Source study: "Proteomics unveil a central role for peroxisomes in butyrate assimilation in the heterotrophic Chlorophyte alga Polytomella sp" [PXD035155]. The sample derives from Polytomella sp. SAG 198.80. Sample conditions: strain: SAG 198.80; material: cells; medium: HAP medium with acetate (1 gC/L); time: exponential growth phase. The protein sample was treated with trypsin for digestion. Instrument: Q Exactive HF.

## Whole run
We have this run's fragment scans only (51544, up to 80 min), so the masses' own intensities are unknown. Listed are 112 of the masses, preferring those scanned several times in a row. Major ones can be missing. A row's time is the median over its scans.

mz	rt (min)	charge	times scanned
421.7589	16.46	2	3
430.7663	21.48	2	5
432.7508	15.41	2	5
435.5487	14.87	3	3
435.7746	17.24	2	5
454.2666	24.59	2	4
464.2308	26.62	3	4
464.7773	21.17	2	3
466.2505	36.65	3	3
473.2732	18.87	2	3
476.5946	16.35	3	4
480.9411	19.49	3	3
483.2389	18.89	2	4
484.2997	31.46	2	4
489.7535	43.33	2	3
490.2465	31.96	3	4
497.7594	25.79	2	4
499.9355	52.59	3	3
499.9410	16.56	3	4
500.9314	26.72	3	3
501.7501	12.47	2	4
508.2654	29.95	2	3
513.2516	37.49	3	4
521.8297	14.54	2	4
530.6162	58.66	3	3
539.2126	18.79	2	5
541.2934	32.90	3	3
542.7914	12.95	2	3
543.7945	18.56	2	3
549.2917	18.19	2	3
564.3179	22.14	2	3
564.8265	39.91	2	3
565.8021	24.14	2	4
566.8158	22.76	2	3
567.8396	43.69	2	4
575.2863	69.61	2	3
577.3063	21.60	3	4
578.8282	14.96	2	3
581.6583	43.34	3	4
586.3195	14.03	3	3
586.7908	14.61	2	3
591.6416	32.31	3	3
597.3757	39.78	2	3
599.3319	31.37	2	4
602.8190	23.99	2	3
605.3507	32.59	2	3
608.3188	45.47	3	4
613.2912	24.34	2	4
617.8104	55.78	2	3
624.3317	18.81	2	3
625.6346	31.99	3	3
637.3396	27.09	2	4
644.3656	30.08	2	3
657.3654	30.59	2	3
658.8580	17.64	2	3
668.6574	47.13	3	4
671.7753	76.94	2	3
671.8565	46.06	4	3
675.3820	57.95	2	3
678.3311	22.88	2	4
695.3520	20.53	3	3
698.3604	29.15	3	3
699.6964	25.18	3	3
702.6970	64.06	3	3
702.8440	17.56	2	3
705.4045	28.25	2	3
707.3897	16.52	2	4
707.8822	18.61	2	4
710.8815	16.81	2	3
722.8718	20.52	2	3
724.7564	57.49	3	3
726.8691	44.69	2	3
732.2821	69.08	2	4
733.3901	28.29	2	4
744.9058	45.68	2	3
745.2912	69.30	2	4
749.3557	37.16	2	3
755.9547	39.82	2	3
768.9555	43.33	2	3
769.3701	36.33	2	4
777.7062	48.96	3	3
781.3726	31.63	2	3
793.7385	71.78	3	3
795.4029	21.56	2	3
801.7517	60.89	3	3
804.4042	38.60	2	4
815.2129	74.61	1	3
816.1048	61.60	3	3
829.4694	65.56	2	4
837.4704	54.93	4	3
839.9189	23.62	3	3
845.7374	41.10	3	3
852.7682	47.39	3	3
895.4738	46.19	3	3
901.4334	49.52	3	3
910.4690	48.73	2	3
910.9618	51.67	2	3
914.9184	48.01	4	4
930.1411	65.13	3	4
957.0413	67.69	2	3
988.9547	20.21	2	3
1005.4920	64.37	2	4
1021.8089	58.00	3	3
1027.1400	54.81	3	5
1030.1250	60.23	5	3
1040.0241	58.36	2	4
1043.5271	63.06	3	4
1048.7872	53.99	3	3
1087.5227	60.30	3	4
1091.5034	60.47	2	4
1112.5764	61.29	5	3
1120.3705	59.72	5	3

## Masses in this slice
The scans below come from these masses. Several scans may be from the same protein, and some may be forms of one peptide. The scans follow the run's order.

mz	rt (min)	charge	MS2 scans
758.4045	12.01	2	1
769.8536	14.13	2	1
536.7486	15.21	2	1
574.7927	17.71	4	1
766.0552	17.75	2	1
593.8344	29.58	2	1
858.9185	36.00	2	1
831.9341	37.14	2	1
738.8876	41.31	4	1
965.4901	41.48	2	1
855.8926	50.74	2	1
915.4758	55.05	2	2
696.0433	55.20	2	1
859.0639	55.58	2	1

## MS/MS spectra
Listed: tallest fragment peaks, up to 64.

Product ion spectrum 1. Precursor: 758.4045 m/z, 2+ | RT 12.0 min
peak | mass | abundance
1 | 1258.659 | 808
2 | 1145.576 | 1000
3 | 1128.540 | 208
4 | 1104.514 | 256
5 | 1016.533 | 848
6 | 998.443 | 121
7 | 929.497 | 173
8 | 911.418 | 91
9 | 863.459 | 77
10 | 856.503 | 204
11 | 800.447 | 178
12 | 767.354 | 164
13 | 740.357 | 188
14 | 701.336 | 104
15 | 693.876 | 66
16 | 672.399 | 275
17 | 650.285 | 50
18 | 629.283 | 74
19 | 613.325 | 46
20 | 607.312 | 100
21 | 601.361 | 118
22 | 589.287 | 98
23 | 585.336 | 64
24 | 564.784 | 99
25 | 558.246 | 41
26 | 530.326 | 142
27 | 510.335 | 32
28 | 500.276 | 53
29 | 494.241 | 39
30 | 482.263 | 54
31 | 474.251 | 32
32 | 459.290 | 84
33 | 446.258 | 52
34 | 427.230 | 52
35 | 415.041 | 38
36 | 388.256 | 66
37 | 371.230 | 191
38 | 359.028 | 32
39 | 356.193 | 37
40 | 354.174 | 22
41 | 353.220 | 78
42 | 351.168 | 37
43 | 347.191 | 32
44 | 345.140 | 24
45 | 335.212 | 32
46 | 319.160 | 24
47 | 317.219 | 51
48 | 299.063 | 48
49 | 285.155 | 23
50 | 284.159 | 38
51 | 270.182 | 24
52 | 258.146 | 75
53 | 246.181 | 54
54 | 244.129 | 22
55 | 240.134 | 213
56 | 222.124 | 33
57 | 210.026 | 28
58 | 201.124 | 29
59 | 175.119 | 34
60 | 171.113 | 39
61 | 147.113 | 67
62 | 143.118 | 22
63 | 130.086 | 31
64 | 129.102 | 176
Potential peptides:
1. EKLESEQAAAAAAVK (99%)
Identified fragments: y12 1145.576, y11 1016.533, y13 1258.659, y8 672.399, b2-H2O 240.134, b11 1128.540, b3 371.230, y9 800.447, y1-H2O 129.102, y10 929.497, y6 530.326, y7 601.361, b11 2+ 564.784, y5 459.290, b3-H2O 353.220, b2 258.146, y1 147.113, y14 2+ 693.876, y4 388.256, b4-H2O 482.263, y2 246.181, b4 500.276, y3 317.219, internal AV 171.113, y1-NH3 130.086, internal SEQ 345.140, internal AAAA 285.155, internal AV-CO 143.118

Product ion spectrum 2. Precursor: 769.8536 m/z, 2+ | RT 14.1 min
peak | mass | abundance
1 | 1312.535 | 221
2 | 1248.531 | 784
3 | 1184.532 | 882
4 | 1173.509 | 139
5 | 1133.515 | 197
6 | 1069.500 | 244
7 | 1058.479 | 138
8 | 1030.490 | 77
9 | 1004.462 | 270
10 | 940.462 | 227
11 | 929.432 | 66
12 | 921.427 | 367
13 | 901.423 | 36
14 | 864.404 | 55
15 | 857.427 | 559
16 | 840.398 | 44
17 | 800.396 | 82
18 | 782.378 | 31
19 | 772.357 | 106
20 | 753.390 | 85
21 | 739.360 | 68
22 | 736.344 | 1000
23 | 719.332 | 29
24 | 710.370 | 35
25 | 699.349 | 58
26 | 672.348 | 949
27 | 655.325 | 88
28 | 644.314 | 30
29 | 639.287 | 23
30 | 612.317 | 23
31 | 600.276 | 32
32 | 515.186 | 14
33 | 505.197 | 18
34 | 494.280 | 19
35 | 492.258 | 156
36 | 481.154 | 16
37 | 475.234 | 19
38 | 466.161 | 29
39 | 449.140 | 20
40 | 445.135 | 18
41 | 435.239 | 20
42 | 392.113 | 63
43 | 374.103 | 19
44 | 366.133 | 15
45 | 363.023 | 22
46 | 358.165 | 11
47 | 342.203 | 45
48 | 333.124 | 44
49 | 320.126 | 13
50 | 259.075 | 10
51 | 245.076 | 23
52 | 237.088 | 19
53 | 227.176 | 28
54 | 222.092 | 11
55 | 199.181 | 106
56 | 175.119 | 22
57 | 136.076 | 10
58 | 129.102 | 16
Potential peptides:
1. LIDEM[Oxidation]GQPM[Oxidation]GPYR (99%)
Identified fragments: y6 736.344, y6-CH4SO 672.348, y11-CH4SO 1248.531, y8-CH4SO 857.427, y8 921.427, y9-CH4SO 1004.462, y11 1312.535, y4 492.258, a2 199.181, b7-CH4SO 739.360, internal DEM[Oxidation] 392.113, y7 864.404, b3 342.203, internal M[Oxidation]GQ 333.124, b5-H2O 600.276, b2 227.176, y5 639.287, y1 175.119, y3 435.239, y4-NH3 475.234, internal DEM[Oxidation]-H2O 374.103, internal IDEM[Oxidation] 505.197, imm(Y) 136.076

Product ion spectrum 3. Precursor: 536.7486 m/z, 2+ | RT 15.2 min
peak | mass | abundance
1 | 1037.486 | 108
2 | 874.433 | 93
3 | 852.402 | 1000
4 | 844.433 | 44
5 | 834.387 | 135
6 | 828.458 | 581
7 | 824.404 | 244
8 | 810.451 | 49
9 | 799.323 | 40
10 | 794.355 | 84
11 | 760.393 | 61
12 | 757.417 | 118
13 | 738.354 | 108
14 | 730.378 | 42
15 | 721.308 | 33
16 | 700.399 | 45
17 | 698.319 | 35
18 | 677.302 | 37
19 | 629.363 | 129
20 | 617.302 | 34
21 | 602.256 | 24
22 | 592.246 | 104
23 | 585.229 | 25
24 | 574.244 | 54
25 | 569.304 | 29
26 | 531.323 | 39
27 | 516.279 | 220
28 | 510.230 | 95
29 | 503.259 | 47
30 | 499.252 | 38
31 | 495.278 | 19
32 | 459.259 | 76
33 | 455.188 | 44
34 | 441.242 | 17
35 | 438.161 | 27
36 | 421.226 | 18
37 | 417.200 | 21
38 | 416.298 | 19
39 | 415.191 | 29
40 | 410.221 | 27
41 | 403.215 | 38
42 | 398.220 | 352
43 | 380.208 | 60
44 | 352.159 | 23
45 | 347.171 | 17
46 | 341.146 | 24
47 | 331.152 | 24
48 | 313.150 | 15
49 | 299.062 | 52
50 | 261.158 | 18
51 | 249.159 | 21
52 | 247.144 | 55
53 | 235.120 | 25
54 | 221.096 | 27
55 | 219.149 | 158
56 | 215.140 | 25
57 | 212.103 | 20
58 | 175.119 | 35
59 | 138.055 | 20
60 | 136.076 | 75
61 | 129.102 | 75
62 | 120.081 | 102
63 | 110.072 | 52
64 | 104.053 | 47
Potential peptides:
1. FIHPNEGGMA (50%)
Identified fragments: b8 852.402, b3 398.220, a8 824.404, b8-H2O 834.387, b6 738.354, imm(F) 120.081, b3-H2O 380.208, imm(H) 110.072, imm(M) 104.053, internal PNEGG 455.188, y2 221.096, internal PNE 341.146, b4 495.278, b2 261.158

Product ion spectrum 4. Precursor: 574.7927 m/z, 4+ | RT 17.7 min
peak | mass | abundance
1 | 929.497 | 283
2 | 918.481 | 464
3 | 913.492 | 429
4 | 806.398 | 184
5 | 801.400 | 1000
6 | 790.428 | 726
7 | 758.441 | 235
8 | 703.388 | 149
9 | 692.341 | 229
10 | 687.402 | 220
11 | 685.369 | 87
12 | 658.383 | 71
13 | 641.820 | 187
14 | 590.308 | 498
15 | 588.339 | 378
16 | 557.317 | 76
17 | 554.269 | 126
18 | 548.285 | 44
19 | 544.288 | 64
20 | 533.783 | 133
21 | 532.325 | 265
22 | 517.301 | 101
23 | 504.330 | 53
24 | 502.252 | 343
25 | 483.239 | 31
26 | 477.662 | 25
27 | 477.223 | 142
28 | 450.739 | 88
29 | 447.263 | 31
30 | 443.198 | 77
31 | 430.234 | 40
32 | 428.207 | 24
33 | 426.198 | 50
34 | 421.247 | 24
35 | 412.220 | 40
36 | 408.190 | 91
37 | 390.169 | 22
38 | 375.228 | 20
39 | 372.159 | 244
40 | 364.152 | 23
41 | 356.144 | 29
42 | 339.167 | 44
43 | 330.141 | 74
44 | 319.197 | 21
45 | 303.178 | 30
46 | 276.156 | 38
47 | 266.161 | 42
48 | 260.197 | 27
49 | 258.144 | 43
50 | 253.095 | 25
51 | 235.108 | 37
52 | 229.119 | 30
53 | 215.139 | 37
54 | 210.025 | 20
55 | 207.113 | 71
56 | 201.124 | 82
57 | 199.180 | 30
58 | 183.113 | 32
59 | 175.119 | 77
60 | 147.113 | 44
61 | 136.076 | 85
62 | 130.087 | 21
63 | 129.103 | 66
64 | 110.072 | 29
Potential peptides:
1. KGWEAIDLTTDHKPTTPEEK (90%)
Identified fragments: y7 801.400, y4 502.252, y8 929.497, y12 2+ 692.341, y11 2+ 641.820, y14 2+ 806.398, y9 2+ 533.783, b5-H2O 554.269, b6 685.369, y1-H2O 129.103, y1 147.113, y2-H2O 258.144, y2 276.156, b4-H2O 483.239, internal PEE 356.144, imm(H) 110.072, y1-NH3 130.087

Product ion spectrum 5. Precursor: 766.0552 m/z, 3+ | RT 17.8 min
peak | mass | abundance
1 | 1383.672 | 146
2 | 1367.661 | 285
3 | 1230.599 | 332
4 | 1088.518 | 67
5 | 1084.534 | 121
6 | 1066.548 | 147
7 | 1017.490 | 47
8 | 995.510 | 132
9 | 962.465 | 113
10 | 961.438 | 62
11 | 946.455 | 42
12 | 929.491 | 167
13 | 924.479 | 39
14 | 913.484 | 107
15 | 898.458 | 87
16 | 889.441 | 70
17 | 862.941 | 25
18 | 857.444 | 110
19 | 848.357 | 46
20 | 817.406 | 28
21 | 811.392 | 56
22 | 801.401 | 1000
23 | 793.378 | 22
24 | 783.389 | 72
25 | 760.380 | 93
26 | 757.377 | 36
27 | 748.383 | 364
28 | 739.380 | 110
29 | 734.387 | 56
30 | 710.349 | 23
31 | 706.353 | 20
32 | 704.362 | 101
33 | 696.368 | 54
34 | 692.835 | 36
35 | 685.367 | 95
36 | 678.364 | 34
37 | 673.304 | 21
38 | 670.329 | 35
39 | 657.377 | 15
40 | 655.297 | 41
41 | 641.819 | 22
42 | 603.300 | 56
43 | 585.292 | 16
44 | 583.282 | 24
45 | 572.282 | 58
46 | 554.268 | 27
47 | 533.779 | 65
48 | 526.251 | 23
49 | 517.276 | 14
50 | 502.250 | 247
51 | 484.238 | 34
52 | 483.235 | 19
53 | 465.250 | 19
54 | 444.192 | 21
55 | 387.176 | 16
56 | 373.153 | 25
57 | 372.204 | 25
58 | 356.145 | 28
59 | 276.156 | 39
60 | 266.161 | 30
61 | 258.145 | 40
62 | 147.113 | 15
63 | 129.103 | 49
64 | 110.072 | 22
The same neutral mass as scan 4, in a different charge state and at about the same time. Shared peaks include scan 4's b6, y1, y2, y4, y7, y8, y9 2+ and y11 2+.
Potential peptides:
1. KGWEAIDLTTDHKPTTPEEK (99%)
Identified fragments: y7 801.401, b13 2+ 748.383, b11 1230.599, b12 1367.661, y4 502.250, y8 929.491, y9 1066.548, y12 1383.672, y19 2+ 1084.534, b13-H2O 2+ 739.380, b8 913.484, b6 685.367, precursor-NH3 3+ 760.380, y16 2+ 898.458, y7-H2O 783.389, b16-NH3 2+ 889.441, y9 2+ 533.779, b5 572.282, y5 603.300, y1-H2O 129.103, internal PTTPEE 655.297, y2-H2O 258.145, y2 276.156, y4-H2O 484.238, internal HK 266.161, internal PEE 356.145, b5-H2O 554.268, y15 2+ 862.941, internal GWE 373.153, b3 372.204, internal PTTPE 526.251, imm(H) 110.072, y11 2+ 641.819, b4-H2O 483.235, y8 2+ 465.250, y5-H2O 585.292, y1 147.113, a6 657.377

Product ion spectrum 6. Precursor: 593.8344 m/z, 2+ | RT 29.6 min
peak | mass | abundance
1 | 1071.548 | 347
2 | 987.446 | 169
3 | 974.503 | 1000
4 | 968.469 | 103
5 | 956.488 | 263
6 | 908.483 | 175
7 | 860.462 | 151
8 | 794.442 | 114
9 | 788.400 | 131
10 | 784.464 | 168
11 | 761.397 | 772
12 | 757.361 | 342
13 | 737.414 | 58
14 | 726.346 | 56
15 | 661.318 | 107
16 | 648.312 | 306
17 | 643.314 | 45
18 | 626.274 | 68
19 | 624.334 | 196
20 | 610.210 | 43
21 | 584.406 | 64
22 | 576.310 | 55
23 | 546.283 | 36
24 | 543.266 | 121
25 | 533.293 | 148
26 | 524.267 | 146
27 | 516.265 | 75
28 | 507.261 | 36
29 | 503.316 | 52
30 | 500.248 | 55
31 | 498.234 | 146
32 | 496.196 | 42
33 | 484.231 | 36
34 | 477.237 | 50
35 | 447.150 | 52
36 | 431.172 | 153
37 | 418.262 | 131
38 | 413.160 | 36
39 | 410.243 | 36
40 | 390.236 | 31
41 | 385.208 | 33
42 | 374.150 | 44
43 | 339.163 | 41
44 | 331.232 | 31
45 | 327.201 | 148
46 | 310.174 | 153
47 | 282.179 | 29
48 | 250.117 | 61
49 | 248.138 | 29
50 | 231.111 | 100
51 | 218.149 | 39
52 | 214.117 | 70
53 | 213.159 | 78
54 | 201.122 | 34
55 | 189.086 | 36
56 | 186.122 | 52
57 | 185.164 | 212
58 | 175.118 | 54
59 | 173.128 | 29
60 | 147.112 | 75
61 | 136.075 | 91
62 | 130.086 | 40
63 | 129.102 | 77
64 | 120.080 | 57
Potential peptides:
1. IVNVLDDSLAK (99%)
Identified fragments: y9 974.503, y7 761.397, y6 648.312, y9-H2O 956.488, a2 185.164, b3-NH3 310.174, internal LDDS 431.172, y8 860.462, b3 327.201, y5 533.293, y4 418.262, b2 213.159, y1-H2O 129.102, y5-NH3 516.265, y1 147.112, internal VN 214.117, internal VN-CO 186.122, y1-NH3 130.086, y2 218.149, y2-NH3 201.122, y3 331.232

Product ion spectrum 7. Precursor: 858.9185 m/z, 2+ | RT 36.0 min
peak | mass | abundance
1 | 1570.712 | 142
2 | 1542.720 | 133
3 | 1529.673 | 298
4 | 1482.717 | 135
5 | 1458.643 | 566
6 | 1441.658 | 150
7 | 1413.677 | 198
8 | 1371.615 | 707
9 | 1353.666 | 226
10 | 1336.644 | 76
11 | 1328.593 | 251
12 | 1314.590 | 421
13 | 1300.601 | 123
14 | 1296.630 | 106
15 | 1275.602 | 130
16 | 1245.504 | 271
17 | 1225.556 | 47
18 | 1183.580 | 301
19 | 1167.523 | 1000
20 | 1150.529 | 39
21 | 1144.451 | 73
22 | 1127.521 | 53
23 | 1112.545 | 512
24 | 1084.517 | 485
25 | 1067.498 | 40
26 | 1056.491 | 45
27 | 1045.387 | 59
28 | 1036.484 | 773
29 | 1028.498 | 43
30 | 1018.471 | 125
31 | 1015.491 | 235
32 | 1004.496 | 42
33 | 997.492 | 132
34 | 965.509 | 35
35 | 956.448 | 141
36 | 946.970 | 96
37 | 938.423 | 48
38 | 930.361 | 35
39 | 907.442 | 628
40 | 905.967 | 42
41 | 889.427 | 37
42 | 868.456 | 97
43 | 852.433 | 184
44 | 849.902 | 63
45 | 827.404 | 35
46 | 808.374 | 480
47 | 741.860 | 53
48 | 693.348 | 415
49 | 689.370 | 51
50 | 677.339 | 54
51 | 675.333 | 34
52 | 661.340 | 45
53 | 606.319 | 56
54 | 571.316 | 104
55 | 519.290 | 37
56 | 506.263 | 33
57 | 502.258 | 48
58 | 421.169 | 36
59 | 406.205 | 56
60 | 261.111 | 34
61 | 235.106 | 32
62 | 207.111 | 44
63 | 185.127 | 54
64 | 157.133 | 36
Potential peptides:
1. ALASGFMEVDSSLGSSR via the M+3 peak (99%)
Identified fragments: y11 1167.523, y10 1036.484, y13 1371.615, y9 907.442, y14 1458.643, y8 808.374, y12 1314.590, y7 693.348, y15 1529.673, y10-H2O 1018.471, y4 406.205, y6 606.319, b2 185.127, y5-NH3 502.258, y5 519.290, y9-H2O 889.427, a2 157.133, y7-H2O 675.333

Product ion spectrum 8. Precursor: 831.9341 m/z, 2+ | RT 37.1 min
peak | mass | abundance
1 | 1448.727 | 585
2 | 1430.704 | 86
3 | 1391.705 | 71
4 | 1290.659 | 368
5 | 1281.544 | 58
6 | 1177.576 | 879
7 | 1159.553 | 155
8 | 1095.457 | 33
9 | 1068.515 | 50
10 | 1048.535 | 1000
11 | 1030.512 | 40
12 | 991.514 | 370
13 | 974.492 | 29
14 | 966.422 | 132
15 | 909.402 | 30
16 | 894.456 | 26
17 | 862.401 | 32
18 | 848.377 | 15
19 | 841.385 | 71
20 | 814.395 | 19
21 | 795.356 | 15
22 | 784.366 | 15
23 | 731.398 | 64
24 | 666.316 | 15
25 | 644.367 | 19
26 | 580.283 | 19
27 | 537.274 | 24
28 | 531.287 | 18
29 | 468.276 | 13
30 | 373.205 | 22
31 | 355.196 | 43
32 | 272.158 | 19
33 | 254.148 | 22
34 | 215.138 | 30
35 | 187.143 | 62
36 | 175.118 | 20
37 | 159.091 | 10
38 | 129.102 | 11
Potential peptides:
1. TIGTIEGPYSLNLER (99%)
Identified fragments: y9 1048.535, y10 1177.576, y13 1448.727, y8 991.514, y11 1290.659, y13-H2O 1430.704, y12 1391.705, y6 731.398, a2 187.143, b4-H2O 355.196, b2 215.138, y8-NH3 974.492, y7 894.456, b4 373.205, b3-H2O 254.148, y1 175.118, y10-H2O 2+ 580.283, y5 644.367, b3 272.158, y4 531.287, b5-H2O 468.276

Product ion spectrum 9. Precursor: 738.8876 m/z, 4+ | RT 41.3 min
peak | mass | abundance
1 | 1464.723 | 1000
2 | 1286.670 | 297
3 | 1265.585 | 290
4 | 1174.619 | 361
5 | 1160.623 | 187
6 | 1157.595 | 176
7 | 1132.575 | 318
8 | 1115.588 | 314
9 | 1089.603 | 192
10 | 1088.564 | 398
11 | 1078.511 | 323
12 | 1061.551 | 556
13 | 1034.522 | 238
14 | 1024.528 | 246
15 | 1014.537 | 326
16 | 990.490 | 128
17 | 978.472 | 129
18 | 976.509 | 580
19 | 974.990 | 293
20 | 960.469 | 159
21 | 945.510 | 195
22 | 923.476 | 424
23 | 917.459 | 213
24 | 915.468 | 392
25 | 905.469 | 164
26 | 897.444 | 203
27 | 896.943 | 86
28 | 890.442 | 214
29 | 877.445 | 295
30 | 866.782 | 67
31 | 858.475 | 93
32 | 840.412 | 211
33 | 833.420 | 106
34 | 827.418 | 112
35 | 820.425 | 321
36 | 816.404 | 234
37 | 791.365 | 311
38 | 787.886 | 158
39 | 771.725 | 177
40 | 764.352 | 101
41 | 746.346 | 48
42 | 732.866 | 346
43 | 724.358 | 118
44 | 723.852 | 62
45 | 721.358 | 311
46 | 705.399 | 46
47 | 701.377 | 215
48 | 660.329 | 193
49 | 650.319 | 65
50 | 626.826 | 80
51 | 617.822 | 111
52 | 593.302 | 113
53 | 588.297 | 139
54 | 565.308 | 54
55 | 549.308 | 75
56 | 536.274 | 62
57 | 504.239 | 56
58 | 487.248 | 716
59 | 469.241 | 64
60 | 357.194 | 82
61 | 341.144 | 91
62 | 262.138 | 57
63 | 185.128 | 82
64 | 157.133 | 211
Potential peptides:
1. ALGDVLAHQVGVISQPDHTVVDLTPQDK (99%)
Identified fragments: y13 1464.723, y4 487.248, b11 1061.551, y26 3+ 923.476, y20 2+ 1088.564, y8 915.468, b23-NH3 2+ 1174.619, y13 2+ 732.866, y9 1014.537, y10 1115.588, y18 2+ 974.990, y19 2+ 1024.528, y7 816.404, y6 701.377, a2 157.133, y15 2+ 840.412, b12 1160.623, y21 3+ 771.725, b9 905.469, y14-H2O 2+ 787.886, y5 588.297, y13-NH3 2+ 724.358, y11-H2O 2+ 617.822, internal QPD 341.144, y16 2+ 896.943, b2 185.128, y11 2+ 626.826, y4-H2O 469.241, y13-H2O 2+ 723.852, y2 262.138

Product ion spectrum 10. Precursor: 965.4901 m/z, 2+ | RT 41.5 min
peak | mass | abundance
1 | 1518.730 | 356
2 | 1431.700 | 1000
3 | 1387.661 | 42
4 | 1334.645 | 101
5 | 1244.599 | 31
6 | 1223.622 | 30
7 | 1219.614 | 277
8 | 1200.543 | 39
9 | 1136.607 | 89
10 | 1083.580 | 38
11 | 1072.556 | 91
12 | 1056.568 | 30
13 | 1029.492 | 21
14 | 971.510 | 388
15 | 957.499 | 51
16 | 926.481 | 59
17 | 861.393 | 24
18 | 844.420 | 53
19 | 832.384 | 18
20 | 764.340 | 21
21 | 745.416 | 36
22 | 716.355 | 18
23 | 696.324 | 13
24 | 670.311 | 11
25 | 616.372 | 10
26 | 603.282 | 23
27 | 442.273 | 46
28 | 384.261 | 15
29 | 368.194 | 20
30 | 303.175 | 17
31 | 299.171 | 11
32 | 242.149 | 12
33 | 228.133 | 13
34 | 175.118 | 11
Potential peptides:
1. VAAGLSPDFTPEELQSIR (99%)
Identified fragments: y12 1431.700, y8 971.510, y13 1518.730, y10 1219.614, y11 1334.645, y9 1072.556, y6 745.416, y12 2+ 716.355, b3 242.149, y1 175.118, b4 299.171, y5 616.372

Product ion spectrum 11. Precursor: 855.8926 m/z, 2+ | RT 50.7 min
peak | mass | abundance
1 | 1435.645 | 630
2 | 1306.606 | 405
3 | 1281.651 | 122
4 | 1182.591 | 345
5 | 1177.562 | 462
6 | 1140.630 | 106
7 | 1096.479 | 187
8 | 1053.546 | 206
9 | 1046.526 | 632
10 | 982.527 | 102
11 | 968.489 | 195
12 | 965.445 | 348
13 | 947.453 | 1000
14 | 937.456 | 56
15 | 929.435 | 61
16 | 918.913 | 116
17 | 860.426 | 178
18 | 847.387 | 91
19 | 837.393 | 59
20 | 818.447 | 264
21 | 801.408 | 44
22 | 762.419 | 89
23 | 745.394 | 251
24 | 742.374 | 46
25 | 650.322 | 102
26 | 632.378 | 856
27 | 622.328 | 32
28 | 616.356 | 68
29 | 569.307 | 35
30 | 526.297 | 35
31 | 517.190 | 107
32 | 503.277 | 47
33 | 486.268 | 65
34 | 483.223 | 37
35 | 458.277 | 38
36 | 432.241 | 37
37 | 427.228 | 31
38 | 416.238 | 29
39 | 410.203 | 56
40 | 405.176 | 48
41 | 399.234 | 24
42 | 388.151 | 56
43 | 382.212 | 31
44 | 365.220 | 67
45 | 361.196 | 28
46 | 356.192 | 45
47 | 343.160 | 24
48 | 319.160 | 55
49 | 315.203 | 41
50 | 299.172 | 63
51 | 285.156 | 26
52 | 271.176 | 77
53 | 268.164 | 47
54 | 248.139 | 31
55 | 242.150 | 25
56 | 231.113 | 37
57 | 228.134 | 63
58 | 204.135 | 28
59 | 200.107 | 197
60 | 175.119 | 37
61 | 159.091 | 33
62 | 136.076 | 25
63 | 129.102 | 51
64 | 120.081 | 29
Potential peptides:
1. QFEEMVSDELAAWR (99%)
Identified fragments: y8 947.453, y9 1046.526, y12 1435.645, y10 1177.562, y11 1306.606, y6 745.394, y7 860.426, b4-NH3 517.190, precursor-NH3 2+ 847.387, y5 616.356, y8-H2O 929.435, b3-NH3 388.151, b3 405.176, y4 503.277, y3 432.241, y1 175.119, imm(W) 159.091, a2 248.139, imm(F) 120.081, y2 361.196

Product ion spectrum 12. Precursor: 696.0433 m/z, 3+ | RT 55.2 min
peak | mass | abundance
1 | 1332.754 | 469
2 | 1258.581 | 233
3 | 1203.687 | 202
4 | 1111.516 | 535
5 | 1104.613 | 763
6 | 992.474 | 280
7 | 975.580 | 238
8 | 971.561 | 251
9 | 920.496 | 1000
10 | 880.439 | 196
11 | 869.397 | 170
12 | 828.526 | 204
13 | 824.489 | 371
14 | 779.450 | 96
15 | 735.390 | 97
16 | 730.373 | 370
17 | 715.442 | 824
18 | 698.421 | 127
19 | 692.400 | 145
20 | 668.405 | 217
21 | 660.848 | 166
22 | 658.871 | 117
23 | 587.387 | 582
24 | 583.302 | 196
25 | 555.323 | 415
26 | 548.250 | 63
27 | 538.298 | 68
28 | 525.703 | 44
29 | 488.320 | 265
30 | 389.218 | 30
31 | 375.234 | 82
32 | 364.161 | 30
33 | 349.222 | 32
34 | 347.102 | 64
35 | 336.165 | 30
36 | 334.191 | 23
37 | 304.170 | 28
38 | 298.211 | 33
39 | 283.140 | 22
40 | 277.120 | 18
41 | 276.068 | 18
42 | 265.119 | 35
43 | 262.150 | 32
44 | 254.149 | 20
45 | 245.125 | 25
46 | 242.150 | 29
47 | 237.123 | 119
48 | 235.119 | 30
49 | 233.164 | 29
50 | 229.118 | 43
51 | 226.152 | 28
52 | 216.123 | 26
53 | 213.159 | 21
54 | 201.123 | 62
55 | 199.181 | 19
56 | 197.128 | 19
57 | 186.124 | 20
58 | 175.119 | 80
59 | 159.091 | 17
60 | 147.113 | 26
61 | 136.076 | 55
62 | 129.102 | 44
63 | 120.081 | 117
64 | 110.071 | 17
Potential peptides:
1. VEDANPKDIEFLQVLLSR (99%)
Identified fragments: y16-H2O 2+ 920.496, y6 715.442, y5 587.387, b10 1111.516, y11 1332.754, internal PKDIEF 730.373, y4 488.320, y8 975.580, b11 1258.581, y7 828.526, b8 869.397, y6-NH3 698.421, imm(F) 120.081, y13 2+ 779.450, y3 375.234, y1 175.119, a2 201.123, b2 229.118, y2 262.150, y6-H2O 2+ 349.222, internal FLQ 389.218, internal LQ 242.150, internal PK 226.152, y2-NH3 245.125, internal ANP 283.140, internal VL 213.159, internal EF 277.120

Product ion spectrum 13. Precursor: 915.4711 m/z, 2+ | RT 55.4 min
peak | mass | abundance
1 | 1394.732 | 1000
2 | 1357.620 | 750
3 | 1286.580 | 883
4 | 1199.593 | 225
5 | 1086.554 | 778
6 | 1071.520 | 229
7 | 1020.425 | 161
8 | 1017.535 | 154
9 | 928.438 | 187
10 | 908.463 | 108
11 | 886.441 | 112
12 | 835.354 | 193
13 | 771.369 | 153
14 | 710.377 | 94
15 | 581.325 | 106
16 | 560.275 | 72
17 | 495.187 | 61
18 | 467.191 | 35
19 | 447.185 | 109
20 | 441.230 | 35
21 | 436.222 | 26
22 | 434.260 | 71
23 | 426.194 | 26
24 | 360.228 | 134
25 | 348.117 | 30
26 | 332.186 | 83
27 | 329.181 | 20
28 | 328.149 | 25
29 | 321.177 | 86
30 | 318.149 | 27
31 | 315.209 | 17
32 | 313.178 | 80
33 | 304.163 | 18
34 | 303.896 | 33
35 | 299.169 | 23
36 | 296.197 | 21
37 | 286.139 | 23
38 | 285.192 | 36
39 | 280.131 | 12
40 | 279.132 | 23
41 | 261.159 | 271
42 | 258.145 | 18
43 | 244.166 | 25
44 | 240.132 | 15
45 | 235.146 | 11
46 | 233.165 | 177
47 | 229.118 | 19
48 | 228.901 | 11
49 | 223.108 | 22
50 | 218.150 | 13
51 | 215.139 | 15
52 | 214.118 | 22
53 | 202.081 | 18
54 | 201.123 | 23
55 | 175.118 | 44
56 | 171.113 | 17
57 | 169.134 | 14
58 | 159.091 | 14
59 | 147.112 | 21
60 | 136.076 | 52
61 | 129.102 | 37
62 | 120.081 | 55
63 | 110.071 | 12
Potential peptides:
1. FIVLASDGVW[Dioxidation]EFISSK (90%)
Identified fragments: y11 1286.580, y12 1357.620, b2 261.159, y7 928.438, a2 233.165, b3 360.228, internal VW[Dioxidation]E 447.185, y5 581.325, y6 710.377, y3 321.177, y4 434.260, internal W[Dioxidation]EF 495.187, imm(F) 120.081, y1-H2O 129.102, y1 147.112, imm(W) 159.091

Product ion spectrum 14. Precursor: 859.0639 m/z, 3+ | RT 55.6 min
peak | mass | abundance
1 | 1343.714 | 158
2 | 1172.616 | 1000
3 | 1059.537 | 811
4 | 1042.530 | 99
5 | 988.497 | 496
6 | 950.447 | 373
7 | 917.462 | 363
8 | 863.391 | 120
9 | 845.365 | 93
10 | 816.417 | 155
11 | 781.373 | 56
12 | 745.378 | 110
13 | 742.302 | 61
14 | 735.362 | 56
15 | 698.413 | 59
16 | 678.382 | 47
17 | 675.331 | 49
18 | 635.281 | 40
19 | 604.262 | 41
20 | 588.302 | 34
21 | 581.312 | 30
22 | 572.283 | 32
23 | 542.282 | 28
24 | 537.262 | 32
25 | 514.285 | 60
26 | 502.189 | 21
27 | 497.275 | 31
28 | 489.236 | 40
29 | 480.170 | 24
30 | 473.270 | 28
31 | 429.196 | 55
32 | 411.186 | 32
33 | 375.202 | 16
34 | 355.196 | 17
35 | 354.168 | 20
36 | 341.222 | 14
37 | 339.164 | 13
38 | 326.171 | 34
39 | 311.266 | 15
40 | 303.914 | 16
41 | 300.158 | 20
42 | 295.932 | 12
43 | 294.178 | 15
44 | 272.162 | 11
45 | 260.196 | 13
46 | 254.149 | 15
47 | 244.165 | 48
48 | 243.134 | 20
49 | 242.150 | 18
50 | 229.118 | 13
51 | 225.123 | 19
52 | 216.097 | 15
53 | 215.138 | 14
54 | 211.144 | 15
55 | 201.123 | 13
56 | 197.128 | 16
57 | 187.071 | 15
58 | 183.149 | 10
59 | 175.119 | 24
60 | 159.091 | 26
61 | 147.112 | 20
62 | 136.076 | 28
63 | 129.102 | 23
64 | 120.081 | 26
Potential peptides:
1. DPIYDTASWLANNYSQFDTQPK via the M+1 peak (75%)
2. DPIYDTASWLAN[Deamidated]NYSQFDTQPK (5%)
3. DPIYDTASWLANN[Deamidated]YSQFDTQPK (5%)
The 1 Da shift has two readings: isotope or deamidation.
Identified fragments (best match): y8 950.447, b8 863.391, b8-H2O 845.365, y6 735.362, y2 244.165, b5 604.262, b4 489.236, b3 326.171, y5 588.302, y4 473.270, imm(Y) 136.076, imm(W) 159.091, imm(F) 120.081, y1-H2O 129.102, y1 147.112, y3-NH3 355.196

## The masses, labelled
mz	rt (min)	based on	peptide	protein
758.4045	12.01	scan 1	EKLESEQAAAAAAVK	Uncharacterized protein (A0A7S0V0L4)
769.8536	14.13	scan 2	LIDEM[Oxidation]GQPM[Oxidation]GPYR	PPM-type phosphatase domain-containing protein (A0A7S0YI47)
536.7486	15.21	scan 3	FIHPNEGGMA (uncertain)	PPM-type phosphatase domain-containing protein (A0A7S0YI47), if the peptide is right
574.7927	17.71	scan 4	KGWEAIDLTTDHKPTTPEEK	PPM-type phosphatase domain-containing protein (A0A7S0YI47)
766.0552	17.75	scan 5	KGWEAIDLTTDHKPTTPEEK	PPM-type phosphatase domain-containing protein (A0A7S0YI47)
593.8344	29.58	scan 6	IVNVLDDSLAK	Uncharacterized protein (A0A7S0V0L4)
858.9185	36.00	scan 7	ALASGFMEVDSSLGSSR via the M+3 peak	PPM-type phosphatase domain-containing protein (A0A7S0YI47)
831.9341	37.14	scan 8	TIGTIEGPYSLNLER	Large ribosomal subunit protein bL21m (A0A7S0USA9)
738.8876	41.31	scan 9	ALGDVLAHQVGVISQPDHTVVDLTPQDK	PPM-type phosphatase domain-containing protein (A0A7S0YI47)
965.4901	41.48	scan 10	VAAGLSPDFTPEELQSIR	Uncharacterized protein (A0A7S0V0L4)
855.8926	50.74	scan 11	QFEEMVSDELAAWR	Uncharacterized protein (A0A7S0V0L4)
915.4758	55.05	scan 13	FIVLASDGVW[Dioxidation]EFISSK	PPM-type phosphatase domain-containing protein (A0A7S0YI47)
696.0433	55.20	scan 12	VEDANPKDIEFLQVLLSR	Uncharacterized protein (A0A7S0V0L4)
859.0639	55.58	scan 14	DPIYDTASWLANNYSQFDTQPK via the M+1 peak (uncertain)	Uncharacterized protein (A0A7S0V0L4)

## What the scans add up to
- Scans 1, 6, 10, 11, 12 and 14: 6 peptides of Uncharacterized protein (PPAR00522_LOCUS12824, A0A7S0V0L4, Polytomella parva). These scans cover residues 59-76, 119-140, 197-214, 227-241, 308-321 and 439-449 of its 673 residues.
- Scans 2, 4, 5, 7, 9 and 13: 5 peptides of PPM-type phosphatase domain-containing protein (PPAR00522_LOCUS8103, A0A7S0YI47, Polytomella parva). These scans cover residues 227-243, 281-300, 313-325 and 341-384 of its 438 residues. Scan 3 may belong here too.